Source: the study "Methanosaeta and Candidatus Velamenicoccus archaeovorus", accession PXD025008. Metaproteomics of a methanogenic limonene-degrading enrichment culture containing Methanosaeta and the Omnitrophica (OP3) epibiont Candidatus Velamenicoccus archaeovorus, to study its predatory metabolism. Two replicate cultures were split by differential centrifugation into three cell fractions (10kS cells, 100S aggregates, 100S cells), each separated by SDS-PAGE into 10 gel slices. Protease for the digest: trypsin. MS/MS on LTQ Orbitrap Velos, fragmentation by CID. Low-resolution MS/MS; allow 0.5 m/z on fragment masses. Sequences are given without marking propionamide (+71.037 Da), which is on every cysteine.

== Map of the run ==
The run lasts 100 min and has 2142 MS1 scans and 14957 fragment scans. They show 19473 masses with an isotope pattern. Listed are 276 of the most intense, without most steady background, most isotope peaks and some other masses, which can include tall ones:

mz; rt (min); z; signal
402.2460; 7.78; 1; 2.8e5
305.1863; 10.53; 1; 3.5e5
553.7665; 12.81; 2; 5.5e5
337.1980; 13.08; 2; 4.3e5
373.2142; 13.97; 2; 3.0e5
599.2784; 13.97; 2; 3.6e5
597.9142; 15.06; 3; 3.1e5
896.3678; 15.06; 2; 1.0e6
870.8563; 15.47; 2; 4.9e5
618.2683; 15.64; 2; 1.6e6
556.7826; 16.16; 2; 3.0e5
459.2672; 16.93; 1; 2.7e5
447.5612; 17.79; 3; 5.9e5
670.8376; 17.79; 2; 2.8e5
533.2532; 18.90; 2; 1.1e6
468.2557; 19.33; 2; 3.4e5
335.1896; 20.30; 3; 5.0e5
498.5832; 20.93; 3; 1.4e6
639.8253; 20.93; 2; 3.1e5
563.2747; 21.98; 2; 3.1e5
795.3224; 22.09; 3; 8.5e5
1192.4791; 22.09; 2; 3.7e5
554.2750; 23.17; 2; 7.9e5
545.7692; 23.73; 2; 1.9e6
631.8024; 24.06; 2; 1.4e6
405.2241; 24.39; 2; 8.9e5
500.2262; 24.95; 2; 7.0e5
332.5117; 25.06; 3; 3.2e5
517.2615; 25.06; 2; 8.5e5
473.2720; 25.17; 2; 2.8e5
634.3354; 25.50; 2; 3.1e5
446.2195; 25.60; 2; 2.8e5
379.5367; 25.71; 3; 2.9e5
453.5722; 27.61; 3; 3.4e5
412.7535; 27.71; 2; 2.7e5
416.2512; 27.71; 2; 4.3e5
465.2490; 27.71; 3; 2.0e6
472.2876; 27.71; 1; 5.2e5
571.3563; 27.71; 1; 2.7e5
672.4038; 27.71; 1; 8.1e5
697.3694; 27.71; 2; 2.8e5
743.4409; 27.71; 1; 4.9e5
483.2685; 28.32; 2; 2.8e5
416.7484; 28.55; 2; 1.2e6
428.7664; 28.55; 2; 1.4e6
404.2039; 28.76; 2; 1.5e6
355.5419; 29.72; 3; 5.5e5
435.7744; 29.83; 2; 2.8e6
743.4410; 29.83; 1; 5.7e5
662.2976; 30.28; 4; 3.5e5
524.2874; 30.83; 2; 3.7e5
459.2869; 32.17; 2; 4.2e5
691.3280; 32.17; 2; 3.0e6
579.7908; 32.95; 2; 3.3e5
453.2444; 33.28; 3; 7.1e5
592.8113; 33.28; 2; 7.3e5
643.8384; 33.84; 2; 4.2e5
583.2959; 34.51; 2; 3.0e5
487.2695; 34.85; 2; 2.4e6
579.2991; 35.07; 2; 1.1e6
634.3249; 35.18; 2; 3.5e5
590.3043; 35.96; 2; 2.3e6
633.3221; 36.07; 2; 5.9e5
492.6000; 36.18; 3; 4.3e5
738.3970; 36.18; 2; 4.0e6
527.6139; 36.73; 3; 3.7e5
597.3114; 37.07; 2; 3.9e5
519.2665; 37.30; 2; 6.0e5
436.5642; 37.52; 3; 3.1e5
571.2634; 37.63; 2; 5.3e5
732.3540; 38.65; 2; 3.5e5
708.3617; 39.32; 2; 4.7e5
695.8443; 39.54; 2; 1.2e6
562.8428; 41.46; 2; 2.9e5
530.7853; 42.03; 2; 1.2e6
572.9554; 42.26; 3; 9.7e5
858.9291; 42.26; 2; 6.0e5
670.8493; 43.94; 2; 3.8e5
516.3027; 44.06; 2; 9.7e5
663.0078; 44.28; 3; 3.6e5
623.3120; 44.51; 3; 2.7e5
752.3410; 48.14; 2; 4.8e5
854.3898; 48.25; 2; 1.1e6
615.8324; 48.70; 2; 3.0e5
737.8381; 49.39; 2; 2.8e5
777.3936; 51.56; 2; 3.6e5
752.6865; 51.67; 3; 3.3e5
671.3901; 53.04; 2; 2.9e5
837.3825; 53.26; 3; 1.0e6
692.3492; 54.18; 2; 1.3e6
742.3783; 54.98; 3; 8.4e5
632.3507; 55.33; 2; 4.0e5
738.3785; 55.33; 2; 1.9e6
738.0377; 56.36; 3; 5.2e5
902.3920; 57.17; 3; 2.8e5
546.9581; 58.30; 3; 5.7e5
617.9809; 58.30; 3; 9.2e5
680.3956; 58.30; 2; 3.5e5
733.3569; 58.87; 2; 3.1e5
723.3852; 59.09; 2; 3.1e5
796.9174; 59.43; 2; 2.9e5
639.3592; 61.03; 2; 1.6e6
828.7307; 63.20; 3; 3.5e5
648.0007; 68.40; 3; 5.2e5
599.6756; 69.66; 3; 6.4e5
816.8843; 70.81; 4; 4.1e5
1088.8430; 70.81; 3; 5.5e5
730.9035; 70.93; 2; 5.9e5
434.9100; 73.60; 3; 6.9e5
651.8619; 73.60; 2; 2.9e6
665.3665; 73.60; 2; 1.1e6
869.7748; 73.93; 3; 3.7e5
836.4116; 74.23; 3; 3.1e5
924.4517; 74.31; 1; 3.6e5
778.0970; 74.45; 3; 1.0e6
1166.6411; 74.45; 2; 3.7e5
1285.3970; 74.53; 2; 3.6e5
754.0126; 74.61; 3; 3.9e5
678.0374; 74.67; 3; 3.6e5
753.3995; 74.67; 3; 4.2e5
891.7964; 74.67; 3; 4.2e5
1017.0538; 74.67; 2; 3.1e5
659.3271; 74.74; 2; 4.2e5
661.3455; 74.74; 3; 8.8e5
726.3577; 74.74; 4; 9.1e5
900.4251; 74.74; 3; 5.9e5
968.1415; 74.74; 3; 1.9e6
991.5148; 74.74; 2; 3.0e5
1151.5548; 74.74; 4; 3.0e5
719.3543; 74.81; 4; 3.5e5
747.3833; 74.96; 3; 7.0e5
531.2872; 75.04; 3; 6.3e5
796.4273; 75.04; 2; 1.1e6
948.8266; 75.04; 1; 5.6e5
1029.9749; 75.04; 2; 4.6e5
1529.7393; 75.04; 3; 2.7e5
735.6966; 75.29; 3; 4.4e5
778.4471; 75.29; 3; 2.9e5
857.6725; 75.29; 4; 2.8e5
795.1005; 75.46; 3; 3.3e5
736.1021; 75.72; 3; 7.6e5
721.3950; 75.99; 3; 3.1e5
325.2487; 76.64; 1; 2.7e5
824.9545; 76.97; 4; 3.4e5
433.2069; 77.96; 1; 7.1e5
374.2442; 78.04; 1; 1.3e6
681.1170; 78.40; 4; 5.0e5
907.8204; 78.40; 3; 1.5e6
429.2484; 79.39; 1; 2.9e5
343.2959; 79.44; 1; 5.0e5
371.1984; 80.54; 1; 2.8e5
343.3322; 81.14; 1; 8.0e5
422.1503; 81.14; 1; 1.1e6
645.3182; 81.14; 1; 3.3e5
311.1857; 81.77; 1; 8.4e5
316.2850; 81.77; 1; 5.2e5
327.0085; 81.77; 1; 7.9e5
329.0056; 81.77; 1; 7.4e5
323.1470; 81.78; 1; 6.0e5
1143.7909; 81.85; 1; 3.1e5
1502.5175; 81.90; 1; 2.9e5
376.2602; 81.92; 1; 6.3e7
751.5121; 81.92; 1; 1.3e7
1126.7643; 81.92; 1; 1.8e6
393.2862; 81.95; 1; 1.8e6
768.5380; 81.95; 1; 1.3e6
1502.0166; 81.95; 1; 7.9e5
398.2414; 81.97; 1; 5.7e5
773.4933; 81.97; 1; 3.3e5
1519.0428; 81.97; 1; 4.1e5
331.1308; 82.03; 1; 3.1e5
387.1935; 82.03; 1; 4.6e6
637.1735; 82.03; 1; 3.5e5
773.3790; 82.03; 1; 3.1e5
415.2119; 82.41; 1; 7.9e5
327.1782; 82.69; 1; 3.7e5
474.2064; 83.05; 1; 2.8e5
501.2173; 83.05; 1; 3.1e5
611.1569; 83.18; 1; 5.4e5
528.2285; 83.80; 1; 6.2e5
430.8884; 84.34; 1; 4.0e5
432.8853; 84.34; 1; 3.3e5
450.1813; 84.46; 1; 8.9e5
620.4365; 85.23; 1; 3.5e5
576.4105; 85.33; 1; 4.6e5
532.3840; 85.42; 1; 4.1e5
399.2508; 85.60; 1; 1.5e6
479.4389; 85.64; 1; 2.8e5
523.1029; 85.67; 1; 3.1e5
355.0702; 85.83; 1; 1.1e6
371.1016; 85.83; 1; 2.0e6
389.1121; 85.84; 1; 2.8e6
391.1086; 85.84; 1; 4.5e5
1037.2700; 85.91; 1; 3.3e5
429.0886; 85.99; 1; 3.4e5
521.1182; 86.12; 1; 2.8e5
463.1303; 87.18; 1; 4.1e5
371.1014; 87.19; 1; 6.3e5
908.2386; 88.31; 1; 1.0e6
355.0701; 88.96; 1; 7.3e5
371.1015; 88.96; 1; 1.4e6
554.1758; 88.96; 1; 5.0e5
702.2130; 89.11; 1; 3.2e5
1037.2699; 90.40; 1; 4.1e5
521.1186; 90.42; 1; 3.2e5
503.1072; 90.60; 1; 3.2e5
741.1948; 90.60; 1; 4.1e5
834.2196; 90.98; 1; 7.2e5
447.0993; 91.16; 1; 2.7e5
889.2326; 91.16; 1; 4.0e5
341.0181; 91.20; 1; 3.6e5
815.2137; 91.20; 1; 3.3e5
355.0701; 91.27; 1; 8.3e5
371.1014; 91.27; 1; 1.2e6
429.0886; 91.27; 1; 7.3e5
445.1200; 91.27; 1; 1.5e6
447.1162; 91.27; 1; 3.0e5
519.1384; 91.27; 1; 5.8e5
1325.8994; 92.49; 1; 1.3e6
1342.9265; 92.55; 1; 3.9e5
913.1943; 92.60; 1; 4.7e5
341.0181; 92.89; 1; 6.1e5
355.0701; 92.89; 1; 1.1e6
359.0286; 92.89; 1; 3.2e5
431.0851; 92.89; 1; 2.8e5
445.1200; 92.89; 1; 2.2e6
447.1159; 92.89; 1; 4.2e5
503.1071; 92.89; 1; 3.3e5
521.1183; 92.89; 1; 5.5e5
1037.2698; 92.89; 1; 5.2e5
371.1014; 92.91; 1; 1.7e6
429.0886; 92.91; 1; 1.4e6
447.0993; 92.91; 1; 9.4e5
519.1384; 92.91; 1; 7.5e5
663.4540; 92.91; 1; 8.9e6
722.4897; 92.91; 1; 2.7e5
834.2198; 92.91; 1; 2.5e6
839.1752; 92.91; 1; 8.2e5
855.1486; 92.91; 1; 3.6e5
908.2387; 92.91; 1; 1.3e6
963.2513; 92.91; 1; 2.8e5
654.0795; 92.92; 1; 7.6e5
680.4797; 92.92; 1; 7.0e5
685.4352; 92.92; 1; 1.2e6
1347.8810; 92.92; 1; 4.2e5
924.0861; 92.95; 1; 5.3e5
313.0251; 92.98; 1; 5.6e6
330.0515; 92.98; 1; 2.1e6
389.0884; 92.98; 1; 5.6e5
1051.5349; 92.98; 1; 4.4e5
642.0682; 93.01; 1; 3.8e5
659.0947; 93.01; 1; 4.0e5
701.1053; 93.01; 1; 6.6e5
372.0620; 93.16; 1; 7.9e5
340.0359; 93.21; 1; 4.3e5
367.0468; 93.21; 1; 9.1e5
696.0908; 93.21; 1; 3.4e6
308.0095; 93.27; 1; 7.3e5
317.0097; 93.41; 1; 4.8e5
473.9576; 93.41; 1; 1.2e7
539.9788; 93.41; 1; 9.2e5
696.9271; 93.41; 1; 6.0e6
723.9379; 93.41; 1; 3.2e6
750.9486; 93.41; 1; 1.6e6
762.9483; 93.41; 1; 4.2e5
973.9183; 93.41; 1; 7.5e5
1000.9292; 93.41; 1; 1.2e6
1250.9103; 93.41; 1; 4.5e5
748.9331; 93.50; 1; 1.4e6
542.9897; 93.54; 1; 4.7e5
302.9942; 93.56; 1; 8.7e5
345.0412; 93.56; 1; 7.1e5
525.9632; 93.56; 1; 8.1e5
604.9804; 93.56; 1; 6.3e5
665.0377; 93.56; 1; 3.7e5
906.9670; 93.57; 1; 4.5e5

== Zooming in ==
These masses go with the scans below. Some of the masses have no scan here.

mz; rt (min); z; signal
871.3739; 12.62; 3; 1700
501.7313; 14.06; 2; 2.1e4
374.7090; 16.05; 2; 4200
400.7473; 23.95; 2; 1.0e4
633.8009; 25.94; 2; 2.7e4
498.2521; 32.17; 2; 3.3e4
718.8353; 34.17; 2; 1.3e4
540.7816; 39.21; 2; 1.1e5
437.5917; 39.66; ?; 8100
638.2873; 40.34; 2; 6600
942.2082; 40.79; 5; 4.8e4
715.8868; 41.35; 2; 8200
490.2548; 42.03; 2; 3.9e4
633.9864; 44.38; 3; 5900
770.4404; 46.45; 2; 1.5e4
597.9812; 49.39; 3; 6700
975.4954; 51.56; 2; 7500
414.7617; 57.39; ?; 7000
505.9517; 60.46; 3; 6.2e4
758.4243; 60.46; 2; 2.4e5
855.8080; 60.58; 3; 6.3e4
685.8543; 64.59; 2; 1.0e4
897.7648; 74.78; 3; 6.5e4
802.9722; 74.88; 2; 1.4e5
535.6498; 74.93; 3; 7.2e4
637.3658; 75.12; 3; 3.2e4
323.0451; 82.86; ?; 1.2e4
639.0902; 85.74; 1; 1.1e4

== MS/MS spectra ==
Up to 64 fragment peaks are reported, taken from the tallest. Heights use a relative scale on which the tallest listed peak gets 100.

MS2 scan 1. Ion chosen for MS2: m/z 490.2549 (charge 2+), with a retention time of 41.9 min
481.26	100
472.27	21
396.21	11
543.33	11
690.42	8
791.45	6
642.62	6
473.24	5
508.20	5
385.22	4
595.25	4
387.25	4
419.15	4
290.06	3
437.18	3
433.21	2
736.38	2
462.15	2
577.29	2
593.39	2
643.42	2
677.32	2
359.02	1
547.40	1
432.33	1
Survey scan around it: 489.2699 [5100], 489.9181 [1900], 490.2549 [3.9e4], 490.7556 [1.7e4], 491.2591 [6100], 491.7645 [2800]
Annotation:
y3: 385.22
y4: 472.27
y5: 543.33
y6: 690.42
y7: 791.45
y7 2+: 396.21
b3: 290.06
b4: 437.18
b5: 508.20
b6: 595.25
y7-H2O 2+: 387.25
b4-H2O: 419.15
prec-H2O 2+: 481.26
y4 isotope: 473.24
Best candidate: GMTFASPLR
Confidence: confident, 99%

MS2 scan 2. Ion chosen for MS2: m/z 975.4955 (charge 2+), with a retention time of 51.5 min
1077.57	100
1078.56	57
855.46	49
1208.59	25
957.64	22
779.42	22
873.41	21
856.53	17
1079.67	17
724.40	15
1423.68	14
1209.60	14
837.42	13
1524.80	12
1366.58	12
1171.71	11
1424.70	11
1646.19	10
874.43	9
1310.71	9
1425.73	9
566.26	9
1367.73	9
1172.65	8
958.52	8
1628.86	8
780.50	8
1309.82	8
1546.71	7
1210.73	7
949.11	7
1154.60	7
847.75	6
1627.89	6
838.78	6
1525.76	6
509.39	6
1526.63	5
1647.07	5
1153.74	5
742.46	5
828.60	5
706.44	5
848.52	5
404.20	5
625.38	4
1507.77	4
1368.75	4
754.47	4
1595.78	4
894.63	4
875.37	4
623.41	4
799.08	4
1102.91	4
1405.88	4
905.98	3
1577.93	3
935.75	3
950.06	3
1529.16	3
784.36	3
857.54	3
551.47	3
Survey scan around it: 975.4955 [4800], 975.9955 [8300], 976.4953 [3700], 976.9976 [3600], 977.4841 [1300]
Annotation: none made
Best candidate: no peptide assigned

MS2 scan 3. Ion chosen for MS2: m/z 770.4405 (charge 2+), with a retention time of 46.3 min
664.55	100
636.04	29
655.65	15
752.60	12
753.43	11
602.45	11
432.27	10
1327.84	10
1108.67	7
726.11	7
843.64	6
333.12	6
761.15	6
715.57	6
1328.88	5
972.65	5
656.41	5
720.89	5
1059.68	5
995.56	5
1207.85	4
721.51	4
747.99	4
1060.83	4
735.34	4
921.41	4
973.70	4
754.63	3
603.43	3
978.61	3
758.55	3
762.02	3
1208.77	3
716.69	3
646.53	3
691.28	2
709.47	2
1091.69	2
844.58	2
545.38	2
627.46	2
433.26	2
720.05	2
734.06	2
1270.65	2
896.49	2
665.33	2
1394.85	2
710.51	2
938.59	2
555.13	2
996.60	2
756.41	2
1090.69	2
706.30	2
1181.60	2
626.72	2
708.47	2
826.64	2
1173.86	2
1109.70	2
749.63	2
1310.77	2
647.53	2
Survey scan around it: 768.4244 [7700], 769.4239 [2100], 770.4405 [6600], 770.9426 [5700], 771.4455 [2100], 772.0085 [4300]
Annotation:
y4: 432.27
y5: 545.38
y6: 602.45
y7: 715.57
y8: 843.64
y9: 972.65
y10: 1059.68
y12 2+: 636.04
y13: 1327.84
y13 2+: 664.55
y14 2+: 720.89
b9: 938.59
b10: 995.56
b11: 1108.67
b12: 1207.85
y13-H2O 2+: 655.65
b10-NH3: 978.61
b11-H2O: 1090.69
b11-NH3: 1091.69
y4 isotope: 433.26
y6 isotope: 603.43
y7 isotope: 716.69
y8 isotope: 844.58
y9 isotope: 973.70
b10 isotope: 996.60
y10 isotope: 1060.83
b11 isotope: 1109.70
b12 isotope: 1208.77
y13 isotope: 1328.88
Best candidate: VIGPNSEQLGIVSVK
Confidence: confident, 99%

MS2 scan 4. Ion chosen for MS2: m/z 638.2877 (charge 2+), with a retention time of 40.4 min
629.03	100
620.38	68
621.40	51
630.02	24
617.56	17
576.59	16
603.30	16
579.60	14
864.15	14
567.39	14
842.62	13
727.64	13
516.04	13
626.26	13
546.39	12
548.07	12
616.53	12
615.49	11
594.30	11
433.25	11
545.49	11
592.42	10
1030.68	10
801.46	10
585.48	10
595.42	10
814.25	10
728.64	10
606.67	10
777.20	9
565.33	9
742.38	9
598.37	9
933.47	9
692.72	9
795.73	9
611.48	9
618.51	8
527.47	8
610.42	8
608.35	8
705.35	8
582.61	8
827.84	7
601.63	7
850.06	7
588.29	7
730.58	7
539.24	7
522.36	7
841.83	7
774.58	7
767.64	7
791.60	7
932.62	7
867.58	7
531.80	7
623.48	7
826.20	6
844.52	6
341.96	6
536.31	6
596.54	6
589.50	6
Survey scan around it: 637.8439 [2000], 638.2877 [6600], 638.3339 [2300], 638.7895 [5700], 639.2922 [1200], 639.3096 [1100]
Annotation: none made
Best candidate: no peptide assigned

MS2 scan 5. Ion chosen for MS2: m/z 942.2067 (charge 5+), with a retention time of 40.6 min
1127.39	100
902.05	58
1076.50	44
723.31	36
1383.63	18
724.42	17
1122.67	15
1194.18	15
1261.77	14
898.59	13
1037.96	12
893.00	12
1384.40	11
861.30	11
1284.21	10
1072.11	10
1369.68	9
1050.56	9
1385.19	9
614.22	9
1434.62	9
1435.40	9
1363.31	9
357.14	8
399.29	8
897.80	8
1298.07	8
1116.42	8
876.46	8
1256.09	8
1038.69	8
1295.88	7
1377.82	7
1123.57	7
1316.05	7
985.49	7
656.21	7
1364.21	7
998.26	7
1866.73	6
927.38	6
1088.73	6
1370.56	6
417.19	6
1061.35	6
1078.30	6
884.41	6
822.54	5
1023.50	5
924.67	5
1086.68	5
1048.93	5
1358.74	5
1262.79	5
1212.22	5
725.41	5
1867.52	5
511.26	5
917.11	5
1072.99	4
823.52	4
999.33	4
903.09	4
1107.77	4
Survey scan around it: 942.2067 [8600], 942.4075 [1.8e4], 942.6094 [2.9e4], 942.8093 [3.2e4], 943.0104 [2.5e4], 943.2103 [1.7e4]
Annotation: none made
Best candidate: no reliable match

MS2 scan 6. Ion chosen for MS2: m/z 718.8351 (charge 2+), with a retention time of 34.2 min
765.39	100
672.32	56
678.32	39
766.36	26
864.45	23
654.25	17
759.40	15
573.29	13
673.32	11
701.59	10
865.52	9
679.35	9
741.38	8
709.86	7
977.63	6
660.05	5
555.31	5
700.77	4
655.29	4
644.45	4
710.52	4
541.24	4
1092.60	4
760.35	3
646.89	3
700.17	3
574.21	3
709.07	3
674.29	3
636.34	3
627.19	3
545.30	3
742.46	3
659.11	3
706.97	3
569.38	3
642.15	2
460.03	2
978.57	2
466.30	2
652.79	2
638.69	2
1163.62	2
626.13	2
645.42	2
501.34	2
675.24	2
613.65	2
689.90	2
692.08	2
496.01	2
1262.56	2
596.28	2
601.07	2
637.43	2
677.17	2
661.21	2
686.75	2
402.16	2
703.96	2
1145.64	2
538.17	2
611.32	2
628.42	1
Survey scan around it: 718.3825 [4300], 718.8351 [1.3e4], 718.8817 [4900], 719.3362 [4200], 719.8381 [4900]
Annotation:
y3: 466.30
y5: 678.32
y6: 765.39
y7: 864.45
y8: 977.63
y9: 1092.60
y10: 1163.62
y11 2+: 646.89
b6: 573.29
b7: 672.32
b8: 759.40
b12: 1262.56
b6-H2O: 555.31
b7-H2O: 654.25
b8-H2O: 741.38
a6: 545.30
a7: 644.45
prec-H2O 2+: 709.86
b6 isotope: 574.21
b7-H2O isotope: 655.29
b7 isotope: 673.32
y5 isotope: 679.35
b8-H2O isotope: 742.46
b8 isotope: 760.35
y6 isotope: 766.36
y7 isotope: 865.52
y8 isotope: 978.57
Best candidate: GSEADLVSPDYQR
Confidence: confident, 99%

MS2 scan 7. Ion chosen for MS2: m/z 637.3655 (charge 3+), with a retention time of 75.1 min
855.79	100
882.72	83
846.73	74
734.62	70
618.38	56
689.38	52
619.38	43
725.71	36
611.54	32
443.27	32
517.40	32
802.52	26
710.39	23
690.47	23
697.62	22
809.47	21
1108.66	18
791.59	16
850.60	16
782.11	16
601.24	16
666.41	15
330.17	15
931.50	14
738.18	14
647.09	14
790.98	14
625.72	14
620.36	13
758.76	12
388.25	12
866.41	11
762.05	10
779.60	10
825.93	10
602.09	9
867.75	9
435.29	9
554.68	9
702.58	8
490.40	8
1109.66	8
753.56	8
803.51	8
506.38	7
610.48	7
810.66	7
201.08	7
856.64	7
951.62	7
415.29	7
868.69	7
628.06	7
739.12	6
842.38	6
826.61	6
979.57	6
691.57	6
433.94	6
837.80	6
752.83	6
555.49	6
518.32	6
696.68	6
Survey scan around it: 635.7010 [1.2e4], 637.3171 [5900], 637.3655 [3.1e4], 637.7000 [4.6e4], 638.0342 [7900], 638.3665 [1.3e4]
Annotation:
y3: 388.25
y4: 517.40
y5: 618.38
y6: 689.38
y7: 802.52
y8: 931.50
y14 2+: 734.62
y15 2+: 790.98
y16 2+: 855.79
b2: 201.08
b3: 330.17
b4: 443.27
b7: 710.39
b8: 809.47
b9: 866.41
b9 2+: 433.94
b10: 979.57
b10 2+: 490.40
b11: 1108.66
b12 2+: 611.54
b13 2+: 647.09
b14 2+: 697.62
b15 2+: 762.05
b16 2+: 825.93
b17 2+: 882.72
y15-H2O 2+: 782.11
a4: 415.29
y11 2+ or y5-NH3: 601.24
y4 isotope: 518.32
y6 isotope: 690.47
y7 isotope: 803.51
b8 isotope: 810.66
b11 isotope: 1109.66
Best candidate: SLEIPAVVGLEIATEQIK
Confidence: confident, 99%

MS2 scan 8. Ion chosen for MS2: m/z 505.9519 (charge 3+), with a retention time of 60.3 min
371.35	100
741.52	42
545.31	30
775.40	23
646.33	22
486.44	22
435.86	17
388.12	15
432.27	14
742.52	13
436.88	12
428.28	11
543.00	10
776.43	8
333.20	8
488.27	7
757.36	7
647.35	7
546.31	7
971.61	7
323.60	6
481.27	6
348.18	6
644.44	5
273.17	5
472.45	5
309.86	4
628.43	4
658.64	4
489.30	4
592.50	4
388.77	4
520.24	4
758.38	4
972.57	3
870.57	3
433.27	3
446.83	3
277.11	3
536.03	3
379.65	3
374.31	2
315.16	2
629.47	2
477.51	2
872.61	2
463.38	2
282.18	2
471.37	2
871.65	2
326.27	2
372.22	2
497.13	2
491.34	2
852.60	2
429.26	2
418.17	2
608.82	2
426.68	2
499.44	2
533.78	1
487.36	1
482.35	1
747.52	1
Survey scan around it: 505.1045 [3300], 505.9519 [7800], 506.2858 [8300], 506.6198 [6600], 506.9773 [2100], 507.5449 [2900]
Annotation:
y3: 333.20
y4: 432.27
y5: 545.31
y5 2+: 273.17
y6: 644.44
y7: 741.52
y7 2+: 371.35
y8: 870.57
y8 2+: 435.86
y12 2+: 658.64
b4: 428.28
b6: 646.33
b7: 775.40
b7 2+: 388.12
b8: 872.61
b9: 971.61
b9 2+: 486.44
b10 2+: 543.00
b11 2+: 592.50
y3-H2O: 315.16
b3-H2O: 282.18
b5-H2O: 481.27
b6-H2O: 628.43
b4 isotope: 429.26
y4 isotope: 433.27
b5-H2O isotope: 482.35
y5 isotope: 546.31
b6-H2O isotope: 629.47
b6 isotope: 647.35
y7 isotope: 742.52
b7 isotope: 776.43
y8 isotope: 871.65
b9 isotope: 972.57
Best candidate: LSVQAFEPVLVEGK
Confidence: confident, 99%

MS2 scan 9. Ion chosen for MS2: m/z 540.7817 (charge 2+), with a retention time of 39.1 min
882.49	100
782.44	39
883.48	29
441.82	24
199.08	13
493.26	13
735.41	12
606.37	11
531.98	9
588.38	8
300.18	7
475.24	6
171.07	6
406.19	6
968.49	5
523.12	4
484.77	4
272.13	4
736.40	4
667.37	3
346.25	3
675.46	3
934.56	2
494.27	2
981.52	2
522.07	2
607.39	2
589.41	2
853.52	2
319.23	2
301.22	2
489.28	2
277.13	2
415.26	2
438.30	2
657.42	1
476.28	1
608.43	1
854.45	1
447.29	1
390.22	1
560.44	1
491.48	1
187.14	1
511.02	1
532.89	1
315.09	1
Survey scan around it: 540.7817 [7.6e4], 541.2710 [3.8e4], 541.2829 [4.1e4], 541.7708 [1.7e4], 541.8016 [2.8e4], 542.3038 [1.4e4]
Annotation:
y3: 319.23
y4: 406.19
y5: 493.26
y6: 606.37
y7: 735.41
y8: 882.49
y8 2+: 441.82
b2: 199.08
b3: 346.25
b6: 675.46
b9: 934.56
a2: 171.07
prec-H2O 2+: 531.98
y5 isotope: 494.27
y6 isotope: 607.39
y7 isotope: 736.40
y8 isotope: 883.48
Best candidate: VVFELSSGDK
Confidence: confident, 99%

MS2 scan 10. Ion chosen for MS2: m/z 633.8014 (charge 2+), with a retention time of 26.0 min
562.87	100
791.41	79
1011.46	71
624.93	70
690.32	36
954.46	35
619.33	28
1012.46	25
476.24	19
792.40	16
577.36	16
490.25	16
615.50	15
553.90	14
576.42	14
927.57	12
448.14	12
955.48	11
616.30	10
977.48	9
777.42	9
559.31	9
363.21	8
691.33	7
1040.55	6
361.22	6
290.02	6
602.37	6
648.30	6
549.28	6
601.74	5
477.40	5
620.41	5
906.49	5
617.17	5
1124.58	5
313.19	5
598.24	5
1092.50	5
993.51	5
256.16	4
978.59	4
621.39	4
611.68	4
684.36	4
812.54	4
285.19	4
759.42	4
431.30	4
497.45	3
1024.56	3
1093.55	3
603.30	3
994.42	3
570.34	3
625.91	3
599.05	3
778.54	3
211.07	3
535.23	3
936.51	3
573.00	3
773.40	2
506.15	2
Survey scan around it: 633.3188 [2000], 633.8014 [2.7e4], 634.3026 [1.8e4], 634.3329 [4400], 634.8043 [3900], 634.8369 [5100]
Annotation:
y3: 361.22
y4: 490.25
y5: 619.33
y6: 690.32
y7: 791.41
y8: 954.46
y9: 1011.46
y10: 1124.58
y10 2+: 562.87
b3: 256.16
b4: 313.19
b5: 476.24
b6: 577.36
b7: 648.30
b8: 777.42
b9: 906.49
b10: 977.48
b11: 1092.50
y5-NH3: 602.37
y7-H2O: 773.40
y8-H2O: 936.51
y9-H2O: 993.51
y10-H2O 2+: 553.90
b6-H2O: 559.31
b8-H2O: 759.42
a4: 285.19
a5: 448.14
prec-H2O 2+: 624.93
b5 isotope: 477.40
y6 isotope: 691.33
b8 isotope: 778.54
y7 isotope: 792.40
y8 isotope: 955.48
b10 isotope: 978.59
y9 isotope: 1012.46
b11 isotope: 1093.55
Best candidate: AAIGYTAEEADR
Confidence: confident, 99%

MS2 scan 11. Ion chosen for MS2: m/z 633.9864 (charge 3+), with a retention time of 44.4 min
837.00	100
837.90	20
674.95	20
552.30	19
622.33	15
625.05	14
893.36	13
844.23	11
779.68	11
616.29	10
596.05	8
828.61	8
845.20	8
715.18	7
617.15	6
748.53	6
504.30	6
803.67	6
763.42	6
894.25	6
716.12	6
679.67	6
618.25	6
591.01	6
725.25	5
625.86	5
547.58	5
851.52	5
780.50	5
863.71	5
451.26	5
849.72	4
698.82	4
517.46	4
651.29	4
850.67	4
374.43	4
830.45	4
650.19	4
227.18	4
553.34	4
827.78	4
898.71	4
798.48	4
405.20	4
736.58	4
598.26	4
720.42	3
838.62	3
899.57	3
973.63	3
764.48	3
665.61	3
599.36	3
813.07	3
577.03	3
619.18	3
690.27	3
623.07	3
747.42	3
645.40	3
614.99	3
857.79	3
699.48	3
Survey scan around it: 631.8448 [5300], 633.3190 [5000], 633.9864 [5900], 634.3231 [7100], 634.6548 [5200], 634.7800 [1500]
Annotation:
y3: 451.26
y4: 552.30
y6: 779.68
y13 2+: 748.53
b3: 405.20
b4: 504.30
b6: 720.42
b12 2+: 674.95
y4 isotope: 553.34
y6 isotope: 780.50
Best candidate: LYQVSEEGSQNITYIR
Confidence: fairly confident, 90%

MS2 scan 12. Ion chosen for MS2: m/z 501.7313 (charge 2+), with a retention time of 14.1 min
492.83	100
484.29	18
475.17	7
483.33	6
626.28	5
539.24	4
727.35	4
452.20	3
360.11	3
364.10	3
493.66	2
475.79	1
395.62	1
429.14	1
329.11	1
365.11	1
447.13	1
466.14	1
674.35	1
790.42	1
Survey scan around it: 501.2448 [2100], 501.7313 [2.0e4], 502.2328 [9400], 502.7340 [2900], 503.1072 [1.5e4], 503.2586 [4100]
Annotation:
y4: 452.20
y5: 539.24
y6: 626.28
y7: 727.35
y7 2+: 364.10
b3-NH3: 360.11
prec-H2O 2+: 492.83
Best candidate: QFTSSSSMK
Confidence: confident, 98%

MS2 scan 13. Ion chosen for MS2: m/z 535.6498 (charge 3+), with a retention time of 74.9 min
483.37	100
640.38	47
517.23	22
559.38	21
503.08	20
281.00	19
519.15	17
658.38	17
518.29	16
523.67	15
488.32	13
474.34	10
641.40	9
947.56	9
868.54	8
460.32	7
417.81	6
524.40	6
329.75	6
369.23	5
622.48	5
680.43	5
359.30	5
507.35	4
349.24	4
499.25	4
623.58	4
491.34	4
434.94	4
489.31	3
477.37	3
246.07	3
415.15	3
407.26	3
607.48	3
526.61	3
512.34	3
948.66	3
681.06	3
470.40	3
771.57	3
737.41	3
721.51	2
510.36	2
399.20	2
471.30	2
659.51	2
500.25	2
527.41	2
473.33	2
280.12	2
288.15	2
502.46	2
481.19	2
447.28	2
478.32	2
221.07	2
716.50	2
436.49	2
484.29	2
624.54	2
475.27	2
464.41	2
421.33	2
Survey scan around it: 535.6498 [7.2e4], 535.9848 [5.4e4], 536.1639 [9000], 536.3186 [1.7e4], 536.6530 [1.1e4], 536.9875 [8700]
Annotation:
y2: 246.07
y3: 359.30
y4: 488.32
y5: 559.38
y6: 658.38
y7: 771.57
y8: 868.54
y8 2+: 434.94
y9 2+: 483.37
b6: 640.38
b7: 737.41
b7 2+: 369.23
b9: 947.56
b10 2+: 523.67
b13 2+: 680.43
b9 2+ or y9-H2O 2+: 474.34
y4 isotope: 489.31
y6 isotope: 659.51
b9 isotope: 948.66
Best candidate: LQDLGLPPIVAELAR
Confidence: confident, 99%

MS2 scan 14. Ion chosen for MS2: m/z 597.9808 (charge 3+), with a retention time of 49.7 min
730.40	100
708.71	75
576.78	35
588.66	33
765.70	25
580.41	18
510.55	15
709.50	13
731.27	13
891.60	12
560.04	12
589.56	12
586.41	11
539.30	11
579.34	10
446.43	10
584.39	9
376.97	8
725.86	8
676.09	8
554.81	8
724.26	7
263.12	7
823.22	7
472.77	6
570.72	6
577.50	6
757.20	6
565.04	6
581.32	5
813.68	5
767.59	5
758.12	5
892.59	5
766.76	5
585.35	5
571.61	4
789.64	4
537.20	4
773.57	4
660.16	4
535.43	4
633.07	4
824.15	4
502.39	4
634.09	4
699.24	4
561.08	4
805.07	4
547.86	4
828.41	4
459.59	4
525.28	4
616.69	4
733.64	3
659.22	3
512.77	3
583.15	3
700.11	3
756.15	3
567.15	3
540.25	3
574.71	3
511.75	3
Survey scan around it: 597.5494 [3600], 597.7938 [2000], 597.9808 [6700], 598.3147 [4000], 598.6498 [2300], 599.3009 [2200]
Annotation:
y4: 502.39
y7: 891.60
y7 2+: 446.43
y8 2+: 510.55
y9 2+: 560.04
y12 2+: 708.71
y13 2+: 765.70
b2: 263.12
b3: 376.97
y7 isotope: 892.59
Best candidate: M(ox)DNPSIVKPYELITR
Confidence: confident, 99%

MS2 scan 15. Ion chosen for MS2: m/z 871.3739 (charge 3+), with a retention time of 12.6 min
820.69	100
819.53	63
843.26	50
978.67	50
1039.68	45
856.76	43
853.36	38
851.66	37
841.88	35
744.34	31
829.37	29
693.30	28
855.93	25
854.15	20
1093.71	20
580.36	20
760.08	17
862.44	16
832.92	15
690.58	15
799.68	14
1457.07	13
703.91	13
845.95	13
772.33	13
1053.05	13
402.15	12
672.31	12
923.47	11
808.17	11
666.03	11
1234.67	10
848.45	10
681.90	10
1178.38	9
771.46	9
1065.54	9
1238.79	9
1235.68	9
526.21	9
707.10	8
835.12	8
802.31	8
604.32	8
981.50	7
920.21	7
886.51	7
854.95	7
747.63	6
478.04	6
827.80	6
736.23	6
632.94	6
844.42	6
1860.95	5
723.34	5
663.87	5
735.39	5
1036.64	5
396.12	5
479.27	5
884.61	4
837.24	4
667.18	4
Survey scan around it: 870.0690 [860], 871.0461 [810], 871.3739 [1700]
Annotation: none made
Best candidate: no reliable match

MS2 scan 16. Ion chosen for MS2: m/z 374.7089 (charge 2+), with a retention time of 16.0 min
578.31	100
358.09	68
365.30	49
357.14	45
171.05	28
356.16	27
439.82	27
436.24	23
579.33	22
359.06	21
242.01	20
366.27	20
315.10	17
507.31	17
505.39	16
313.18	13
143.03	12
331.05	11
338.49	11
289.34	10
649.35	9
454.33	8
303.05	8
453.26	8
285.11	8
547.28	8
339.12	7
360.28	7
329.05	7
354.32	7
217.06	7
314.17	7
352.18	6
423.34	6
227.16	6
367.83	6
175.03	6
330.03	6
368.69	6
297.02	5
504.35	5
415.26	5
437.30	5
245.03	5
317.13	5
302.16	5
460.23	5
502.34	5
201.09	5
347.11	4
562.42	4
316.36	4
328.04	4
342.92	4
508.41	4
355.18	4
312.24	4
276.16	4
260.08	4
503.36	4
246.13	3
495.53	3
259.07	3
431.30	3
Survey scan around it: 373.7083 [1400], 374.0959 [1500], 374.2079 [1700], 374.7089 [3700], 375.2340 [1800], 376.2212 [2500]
Annotation:
y1: 175.03
y3: 436.24
y4: 507.31
y5: 578.31
y6: 649.35
b2: 171.05
b3: 242.01
b4: 313.18
b5: 460.23
a2: 143.03
prec-H2O 2+: 365.30
y3 isotope: 437.30
y4 isotope: 508.41
y5 isotope: 579.33
Best candidate: VAAAFNR
Confidence: confident, 99%

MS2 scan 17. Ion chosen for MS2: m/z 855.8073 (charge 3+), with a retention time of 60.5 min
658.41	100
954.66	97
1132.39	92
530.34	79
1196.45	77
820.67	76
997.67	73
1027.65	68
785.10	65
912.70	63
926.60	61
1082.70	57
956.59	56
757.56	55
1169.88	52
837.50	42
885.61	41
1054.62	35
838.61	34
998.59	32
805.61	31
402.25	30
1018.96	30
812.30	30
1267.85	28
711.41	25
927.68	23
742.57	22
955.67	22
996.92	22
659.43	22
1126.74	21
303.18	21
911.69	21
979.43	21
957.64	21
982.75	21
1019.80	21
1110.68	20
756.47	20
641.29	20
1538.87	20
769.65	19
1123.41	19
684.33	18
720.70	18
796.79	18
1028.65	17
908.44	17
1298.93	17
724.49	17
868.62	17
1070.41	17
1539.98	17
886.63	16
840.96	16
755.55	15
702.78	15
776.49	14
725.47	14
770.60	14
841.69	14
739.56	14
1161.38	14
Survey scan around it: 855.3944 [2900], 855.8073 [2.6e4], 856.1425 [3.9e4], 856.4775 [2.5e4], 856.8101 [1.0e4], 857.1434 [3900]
Annotation: none made
Best candidate: unknown

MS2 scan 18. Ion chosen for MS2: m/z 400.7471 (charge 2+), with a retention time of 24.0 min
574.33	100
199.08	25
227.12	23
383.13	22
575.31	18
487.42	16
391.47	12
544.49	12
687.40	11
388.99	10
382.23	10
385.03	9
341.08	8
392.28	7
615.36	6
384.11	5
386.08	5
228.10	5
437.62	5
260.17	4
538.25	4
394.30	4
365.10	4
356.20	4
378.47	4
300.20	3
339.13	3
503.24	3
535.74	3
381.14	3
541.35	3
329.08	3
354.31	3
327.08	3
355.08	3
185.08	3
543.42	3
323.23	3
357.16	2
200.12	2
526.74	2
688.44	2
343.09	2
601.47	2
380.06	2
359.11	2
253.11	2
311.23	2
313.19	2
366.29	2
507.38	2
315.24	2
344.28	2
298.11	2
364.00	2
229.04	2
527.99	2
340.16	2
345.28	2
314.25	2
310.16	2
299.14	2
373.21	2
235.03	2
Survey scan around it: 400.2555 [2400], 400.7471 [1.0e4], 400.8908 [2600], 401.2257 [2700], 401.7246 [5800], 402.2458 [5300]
Annotation:
y2: 260.17
y4: 503.24
y5: 574.33
y6: 687.40
b2: 227.12
b5: 541.35
b4-H2O: 394.30
a2: 199.08
y5 isotope: 575.31
y6 isotope: 688.44
Best candidate: ILANELK
Confidence: fairly confident, 95%

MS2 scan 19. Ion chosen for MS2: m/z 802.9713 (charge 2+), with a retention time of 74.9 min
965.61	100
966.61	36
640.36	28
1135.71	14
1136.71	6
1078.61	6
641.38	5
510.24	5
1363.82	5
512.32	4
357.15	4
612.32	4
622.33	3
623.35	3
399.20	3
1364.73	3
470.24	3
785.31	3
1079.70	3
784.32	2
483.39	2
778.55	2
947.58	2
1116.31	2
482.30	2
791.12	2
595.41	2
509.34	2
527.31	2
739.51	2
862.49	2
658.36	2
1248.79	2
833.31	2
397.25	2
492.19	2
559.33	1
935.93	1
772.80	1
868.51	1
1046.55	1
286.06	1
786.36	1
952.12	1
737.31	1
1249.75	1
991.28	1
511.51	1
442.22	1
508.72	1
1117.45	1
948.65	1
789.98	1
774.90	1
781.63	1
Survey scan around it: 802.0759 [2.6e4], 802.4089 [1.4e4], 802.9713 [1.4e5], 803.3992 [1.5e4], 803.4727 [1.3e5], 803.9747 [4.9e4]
Same neutral mass as scan 13, at another charge and at about the same time. Recurring here: scan 13's b6, y5, y6 and y9 2+.
Annotation:
y5: 559.33
y6: 658.36
y9: 965.61
y9 2+: 483.39
y10: 1078.61
y11: 1135.71
y13: 1363.82
b3: 357.15
b6: 640.36
b5-H2O: 509.34
b5-NH3: 510.24
b6-H2O: 622.33
a6: 612.32
y9 isotope: 966.61
y10 isotope: 1079.70
y11 isotope: 1136.71
y13 isotope: 1364.73
Best candidate: LQDLGLPPIVAELAR
Confidence: confident, 99%

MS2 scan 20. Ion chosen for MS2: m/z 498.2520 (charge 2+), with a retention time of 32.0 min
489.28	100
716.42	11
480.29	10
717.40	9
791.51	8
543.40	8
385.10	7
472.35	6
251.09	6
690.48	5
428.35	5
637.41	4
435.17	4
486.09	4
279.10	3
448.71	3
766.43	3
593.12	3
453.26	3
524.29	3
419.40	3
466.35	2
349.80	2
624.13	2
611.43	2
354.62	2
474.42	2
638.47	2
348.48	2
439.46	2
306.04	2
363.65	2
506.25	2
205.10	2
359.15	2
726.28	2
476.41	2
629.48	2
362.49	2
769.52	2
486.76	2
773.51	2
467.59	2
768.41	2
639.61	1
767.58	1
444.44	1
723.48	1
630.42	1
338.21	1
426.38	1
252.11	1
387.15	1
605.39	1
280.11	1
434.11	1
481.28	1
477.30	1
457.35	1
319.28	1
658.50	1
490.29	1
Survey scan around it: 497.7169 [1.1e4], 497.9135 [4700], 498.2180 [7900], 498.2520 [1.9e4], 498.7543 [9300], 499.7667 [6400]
Relative to scan 1, this peptide measures about 15.99 Da heavier. The peaks in common include scan 1's y4, y5, y6 and y7. Moved by the same mass: scan 1's b4 to 453.26, b5 to 524.29.
Annotation:
y4: 472.35
y5: 543.40
y6: 690.48
y7: 791.51
b4: 453.26
b5: 524.29
b4-H2O: 435.17
prec-H2O 2+: 489.28
Best candidate: GM(ox)TFASPLR
Confidence: confident, 99%

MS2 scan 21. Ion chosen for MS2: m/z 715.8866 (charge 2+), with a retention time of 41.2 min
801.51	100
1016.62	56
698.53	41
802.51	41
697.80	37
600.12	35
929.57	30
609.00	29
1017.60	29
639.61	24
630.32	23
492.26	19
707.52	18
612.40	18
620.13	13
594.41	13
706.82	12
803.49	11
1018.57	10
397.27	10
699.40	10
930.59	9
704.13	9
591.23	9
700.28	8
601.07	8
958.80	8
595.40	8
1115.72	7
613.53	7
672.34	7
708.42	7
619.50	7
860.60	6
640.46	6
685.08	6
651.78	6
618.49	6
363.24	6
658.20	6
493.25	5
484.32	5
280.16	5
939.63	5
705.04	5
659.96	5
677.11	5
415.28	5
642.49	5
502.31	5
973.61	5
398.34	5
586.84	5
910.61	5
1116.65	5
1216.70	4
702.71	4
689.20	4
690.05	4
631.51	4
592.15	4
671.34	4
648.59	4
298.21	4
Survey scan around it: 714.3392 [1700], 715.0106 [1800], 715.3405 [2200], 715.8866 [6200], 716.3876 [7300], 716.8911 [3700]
Annotation:
y3: 363.24
y4: 492.26
y5: 591.23
y6: 704.13
y7: 801.51
y8: 929.57
y9: 1016.62
y10: 1115.72
y11: 1216.70
y11 2+: 609.00
b4: 415.28
b5: 502.31
b6: 630.32
b9: 939.63
y11-H2O 2+: 600.12
b3-H2O: 298.21
b4-H2O: 397.27
b5-H2O: 484.32
b6-H2O: 612.40
prec-H2O 2+: 706.82
y4 isotope: 493.25
y5 isotope: 592.15
b6-H2O isotope: 613.53
b6 isotope: 631.51
y6 isotope: 705.04
y7 isotope: 802.51
y8 isotope: 930.59
y9 isotope: 1017.60
y10 isotope: 1116.65
Best candidate: LTTVSQPIVEMGR
Confidence: confident, 99%

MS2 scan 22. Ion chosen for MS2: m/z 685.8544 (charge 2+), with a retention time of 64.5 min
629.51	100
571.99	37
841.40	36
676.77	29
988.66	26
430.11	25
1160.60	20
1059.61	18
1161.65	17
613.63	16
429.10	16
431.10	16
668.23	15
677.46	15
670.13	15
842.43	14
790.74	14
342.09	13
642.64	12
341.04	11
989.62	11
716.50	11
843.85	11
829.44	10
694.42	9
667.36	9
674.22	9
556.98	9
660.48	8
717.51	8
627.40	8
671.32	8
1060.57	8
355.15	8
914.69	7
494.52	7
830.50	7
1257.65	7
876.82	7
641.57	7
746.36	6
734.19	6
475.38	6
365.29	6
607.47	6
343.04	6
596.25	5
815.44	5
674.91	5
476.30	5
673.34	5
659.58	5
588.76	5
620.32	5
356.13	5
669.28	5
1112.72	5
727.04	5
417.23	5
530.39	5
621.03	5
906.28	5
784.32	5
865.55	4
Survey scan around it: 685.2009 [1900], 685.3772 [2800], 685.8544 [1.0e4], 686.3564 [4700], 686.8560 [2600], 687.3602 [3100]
Annotation:
y5: 607.47
y6: 694.42
y7: 841.40
y9: 1059.61
y10: 1160.60
y11: 1257.65
y11 2+: 629.51
b5: 530.39
y10-H2O 2+: 571.99
y8 or b9-H2O: 988.66
prec-H2O 2+: 676.77
y7 isotope: 842.43
y9 isotope: 1060.57
y10 isotope: 1161.65
Best candidate: IPTAFFSLEMSK
Confidence: confident, 99%

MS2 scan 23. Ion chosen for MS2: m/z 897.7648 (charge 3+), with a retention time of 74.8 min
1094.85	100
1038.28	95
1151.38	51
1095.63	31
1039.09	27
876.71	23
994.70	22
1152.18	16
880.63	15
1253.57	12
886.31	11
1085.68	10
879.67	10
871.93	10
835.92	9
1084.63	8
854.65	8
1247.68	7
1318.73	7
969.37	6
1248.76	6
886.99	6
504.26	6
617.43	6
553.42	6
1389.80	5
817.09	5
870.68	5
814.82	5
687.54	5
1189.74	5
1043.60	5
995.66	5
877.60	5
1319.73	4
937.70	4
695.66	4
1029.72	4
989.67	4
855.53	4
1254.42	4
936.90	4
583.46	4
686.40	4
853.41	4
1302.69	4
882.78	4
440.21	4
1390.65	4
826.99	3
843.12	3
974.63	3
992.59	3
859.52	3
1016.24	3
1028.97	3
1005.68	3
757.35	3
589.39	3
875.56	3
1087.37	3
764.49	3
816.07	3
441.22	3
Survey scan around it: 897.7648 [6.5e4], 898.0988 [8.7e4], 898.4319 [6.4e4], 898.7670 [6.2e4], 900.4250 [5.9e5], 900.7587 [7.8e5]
Annotation:
y5: 583.46
y8: 854.65
y10: 1084.63
y11: 1247.68
y12: 1318.73
y13: 1389.80
y13 2+: 695.66
y19 2+: 994.70
y20 2+: 1038.28
y21 2+: 1094.85
y22 2+: 1151.38
y24 2+: 1253.57
y24 3+: 835.92
b5: 504.26
b6: 617.43
b12: 1189.74
b13: 1302.69
y21-H2O 2+: 1085.68
y8 isotope: 855.53
y11 isotope: 1248.76
y12 isotope: 1319.73
y13 isotope: 1390.65
Best candidate: GEGM(ox)ILSDAVEAIAAYDDGTIDLHAK
Confidence: confident, 99%

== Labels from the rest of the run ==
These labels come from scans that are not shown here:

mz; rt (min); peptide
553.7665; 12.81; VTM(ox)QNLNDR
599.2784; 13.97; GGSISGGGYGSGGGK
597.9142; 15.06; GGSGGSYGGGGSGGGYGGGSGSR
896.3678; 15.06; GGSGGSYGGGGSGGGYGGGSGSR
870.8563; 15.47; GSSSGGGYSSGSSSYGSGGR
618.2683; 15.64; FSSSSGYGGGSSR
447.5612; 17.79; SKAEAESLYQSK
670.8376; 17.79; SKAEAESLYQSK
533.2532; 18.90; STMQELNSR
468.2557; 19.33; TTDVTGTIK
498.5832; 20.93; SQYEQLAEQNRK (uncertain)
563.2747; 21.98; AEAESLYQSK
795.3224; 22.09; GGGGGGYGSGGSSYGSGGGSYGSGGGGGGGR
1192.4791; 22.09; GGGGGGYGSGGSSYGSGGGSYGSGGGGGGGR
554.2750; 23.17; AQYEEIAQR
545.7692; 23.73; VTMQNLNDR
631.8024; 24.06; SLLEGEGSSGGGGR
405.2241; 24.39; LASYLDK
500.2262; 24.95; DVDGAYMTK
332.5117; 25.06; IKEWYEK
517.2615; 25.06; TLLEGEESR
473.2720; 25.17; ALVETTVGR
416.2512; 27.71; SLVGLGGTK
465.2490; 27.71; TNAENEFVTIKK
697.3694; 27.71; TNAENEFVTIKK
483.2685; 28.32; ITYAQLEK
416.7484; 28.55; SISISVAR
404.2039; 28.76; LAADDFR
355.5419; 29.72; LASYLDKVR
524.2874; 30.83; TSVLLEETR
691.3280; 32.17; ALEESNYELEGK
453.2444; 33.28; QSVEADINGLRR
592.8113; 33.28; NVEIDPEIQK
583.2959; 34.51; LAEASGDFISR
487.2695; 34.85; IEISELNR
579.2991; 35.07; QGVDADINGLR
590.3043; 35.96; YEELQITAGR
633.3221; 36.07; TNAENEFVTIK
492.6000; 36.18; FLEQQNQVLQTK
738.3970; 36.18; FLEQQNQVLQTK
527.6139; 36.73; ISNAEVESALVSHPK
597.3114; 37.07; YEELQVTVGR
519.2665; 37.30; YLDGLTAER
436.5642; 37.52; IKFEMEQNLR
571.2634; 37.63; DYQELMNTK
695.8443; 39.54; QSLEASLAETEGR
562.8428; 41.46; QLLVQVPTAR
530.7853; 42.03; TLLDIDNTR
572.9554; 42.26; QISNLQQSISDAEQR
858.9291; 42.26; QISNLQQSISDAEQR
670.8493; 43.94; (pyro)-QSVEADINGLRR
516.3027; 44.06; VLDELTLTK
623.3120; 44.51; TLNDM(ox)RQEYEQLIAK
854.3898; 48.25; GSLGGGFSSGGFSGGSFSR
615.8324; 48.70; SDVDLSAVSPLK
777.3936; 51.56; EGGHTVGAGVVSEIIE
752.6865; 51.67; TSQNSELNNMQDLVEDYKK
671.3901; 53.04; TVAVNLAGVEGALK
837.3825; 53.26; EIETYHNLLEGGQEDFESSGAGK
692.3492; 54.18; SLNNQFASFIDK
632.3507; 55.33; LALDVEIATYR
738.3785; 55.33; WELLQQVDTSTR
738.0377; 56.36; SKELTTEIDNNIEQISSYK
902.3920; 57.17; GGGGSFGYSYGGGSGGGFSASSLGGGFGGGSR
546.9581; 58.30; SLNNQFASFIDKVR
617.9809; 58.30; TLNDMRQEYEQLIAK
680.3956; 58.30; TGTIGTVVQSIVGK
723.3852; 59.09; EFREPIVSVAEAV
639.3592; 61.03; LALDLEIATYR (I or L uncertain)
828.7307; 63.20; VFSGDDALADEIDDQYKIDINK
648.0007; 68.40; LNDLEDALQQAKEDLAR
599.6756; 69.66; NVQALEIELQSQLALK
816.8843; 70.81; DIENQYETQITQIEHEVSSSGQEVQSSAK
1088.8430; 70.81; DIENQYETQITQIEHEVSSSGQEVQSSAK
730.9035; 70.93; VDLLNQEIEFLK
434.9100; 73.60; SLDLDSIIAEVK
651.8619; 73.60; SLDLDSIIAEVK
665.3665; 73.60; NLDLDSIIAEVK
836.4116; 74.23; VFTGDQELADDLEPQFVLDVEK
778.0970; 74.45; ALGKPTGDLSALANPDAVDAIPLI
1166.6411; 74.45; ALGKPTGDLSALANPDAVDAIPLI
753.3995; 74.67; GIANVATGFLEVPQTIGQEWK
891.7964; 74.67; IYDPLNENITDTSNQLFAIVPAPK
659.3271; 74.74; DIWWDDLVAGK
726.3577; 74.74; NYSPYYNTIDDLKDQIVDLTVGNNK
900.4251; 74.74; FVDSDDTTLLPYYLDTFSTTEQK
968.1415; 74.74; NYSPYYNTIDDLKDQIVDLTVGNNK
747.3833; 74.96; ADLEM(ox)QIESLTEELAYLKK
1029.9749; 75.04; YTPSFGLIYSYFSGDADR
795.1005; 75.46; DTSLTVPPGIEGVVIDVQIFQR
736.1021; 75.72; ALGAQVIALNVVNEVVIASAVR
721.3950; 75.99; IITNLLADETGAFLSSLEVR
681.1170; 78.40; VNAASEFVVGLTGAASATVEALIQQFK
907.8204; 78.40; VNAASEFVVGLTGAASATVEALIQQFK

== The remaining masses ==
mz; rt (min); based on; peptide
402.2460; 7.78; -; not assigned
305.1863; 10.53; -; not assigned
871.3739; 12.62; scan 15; not assigned
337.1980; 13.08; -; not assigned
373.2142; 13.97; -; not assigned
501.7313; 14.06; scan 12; QFTSSSSMK
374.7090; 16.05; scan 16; VAAAFNR
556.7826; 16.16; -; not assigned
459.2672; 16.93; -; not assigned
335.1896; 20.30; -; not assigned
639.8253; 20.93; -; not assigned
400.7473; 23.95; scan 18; ILANELK
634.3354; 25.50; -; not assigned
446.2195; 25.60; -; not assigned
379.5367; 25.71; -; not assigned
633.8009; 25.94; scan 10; AAIGYTAEEADR
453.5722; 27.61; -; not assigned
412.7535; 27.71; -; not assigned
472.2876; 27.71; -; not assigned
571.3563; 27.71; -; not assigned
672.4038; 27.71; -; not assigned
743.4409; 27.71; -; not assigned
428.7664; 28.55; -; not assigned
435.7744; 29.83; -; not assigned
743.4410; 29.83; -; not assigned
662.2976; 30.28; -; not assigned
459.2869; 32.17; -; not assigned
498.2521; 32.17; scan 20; GM(ox)TFASPLR
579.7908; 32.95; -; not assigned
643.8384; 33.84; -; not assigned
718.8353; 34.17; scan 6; GSEADLVSPDYQR
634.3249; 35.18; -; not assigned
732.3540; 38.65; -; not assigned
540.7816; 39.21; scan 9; VVFELSSGDK
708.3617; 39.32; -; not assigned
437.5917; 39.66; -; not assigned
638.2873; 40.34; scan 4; not assigned
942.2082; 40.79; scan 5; not assigned
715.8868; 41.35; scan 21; LTTVSQPIVEMGR
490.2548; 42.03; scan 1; GMTFASPLR
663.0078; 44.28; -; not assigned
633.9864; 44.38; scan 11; LYQVSEEGSQNITYIR
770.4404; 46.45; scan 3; VIGPNSEQLGIVSVK
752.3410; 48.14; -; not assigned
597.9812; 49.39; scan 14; M(ox)DNPSIVKPYELITR
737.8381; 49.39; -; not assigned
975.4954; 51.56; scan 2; not assigned
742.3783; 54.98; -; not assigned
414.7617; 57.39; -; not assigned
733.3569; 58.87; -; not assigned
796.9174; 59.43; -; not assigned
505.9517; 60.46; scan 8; LSVQAFEPVLVEGK
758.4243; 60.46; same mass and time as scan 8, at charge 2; LSVQAFEPVLVEGK
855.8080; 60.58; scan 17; not assigned
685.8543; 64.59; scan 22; IPTAFFSLEMSK
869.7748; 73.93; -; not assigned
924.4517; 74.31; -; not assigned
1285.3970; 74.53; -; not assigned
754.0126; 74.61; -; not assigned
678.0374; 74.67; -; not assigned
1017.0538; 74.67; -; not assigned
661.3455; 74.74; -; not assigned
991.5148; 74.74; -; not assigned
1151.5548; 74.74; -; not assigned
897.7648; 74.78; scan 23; GEGM(ox)ILSDAVEAIAAYDDGTIDLHAK
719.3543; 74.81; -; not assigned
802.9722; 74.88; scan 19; LQDLGLPPIVAELAR
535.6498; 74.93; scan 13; LQDLGLPPIVAELAR
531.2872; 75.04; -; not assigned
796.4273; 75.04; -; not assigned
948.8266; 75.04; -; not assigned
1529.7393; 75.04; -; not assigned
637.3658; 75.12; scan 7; SLEIPAVVGLEIATEQIK
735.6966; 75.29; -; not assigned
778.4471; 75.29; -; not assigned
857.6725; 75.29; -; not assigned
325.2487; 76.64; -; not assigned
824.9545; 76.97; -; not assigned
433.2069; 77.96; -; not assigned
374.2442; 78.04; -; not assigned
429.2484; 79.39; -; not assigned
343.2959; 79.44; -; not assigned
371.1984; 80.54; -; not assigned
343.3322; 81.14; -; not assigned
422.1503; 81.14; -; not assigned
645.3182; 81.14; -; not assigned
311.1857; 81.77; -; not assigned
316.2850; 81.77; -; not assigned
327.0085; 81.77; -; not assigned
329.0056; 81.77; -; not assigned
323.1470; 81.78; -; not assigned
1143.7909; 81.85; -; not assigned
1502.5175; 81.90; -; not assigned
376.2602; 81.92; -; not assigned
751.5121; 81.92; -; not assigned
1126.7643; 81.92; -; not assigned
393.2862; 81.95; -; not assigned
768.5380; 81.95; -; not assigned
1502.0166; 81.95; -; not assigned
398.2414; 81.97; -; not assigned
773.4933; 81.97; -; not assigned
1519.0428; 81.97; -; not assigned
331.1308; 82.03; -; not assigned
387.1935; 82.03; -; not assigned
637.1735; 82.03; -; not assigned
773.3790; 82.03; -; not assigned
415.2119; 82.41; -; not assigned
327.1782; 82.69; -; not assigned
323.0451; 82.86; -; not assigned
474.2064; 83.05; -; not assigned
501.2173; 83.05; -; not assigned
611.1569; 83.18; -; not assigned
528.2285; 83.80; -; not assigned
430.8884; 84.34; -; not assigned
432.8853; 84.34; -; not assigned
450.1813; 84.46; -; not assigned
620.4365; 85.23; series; probably an ethoxylated polymer, one of a series 44.026 Da apart in neutral mass
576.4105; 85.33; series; probably an ethoxylated polymer, one of a series 44.026 Da apart in neutral mass
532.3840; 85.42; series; probably an ethoxylated polymer, one of a series 44.026 Da apart in neutral mass
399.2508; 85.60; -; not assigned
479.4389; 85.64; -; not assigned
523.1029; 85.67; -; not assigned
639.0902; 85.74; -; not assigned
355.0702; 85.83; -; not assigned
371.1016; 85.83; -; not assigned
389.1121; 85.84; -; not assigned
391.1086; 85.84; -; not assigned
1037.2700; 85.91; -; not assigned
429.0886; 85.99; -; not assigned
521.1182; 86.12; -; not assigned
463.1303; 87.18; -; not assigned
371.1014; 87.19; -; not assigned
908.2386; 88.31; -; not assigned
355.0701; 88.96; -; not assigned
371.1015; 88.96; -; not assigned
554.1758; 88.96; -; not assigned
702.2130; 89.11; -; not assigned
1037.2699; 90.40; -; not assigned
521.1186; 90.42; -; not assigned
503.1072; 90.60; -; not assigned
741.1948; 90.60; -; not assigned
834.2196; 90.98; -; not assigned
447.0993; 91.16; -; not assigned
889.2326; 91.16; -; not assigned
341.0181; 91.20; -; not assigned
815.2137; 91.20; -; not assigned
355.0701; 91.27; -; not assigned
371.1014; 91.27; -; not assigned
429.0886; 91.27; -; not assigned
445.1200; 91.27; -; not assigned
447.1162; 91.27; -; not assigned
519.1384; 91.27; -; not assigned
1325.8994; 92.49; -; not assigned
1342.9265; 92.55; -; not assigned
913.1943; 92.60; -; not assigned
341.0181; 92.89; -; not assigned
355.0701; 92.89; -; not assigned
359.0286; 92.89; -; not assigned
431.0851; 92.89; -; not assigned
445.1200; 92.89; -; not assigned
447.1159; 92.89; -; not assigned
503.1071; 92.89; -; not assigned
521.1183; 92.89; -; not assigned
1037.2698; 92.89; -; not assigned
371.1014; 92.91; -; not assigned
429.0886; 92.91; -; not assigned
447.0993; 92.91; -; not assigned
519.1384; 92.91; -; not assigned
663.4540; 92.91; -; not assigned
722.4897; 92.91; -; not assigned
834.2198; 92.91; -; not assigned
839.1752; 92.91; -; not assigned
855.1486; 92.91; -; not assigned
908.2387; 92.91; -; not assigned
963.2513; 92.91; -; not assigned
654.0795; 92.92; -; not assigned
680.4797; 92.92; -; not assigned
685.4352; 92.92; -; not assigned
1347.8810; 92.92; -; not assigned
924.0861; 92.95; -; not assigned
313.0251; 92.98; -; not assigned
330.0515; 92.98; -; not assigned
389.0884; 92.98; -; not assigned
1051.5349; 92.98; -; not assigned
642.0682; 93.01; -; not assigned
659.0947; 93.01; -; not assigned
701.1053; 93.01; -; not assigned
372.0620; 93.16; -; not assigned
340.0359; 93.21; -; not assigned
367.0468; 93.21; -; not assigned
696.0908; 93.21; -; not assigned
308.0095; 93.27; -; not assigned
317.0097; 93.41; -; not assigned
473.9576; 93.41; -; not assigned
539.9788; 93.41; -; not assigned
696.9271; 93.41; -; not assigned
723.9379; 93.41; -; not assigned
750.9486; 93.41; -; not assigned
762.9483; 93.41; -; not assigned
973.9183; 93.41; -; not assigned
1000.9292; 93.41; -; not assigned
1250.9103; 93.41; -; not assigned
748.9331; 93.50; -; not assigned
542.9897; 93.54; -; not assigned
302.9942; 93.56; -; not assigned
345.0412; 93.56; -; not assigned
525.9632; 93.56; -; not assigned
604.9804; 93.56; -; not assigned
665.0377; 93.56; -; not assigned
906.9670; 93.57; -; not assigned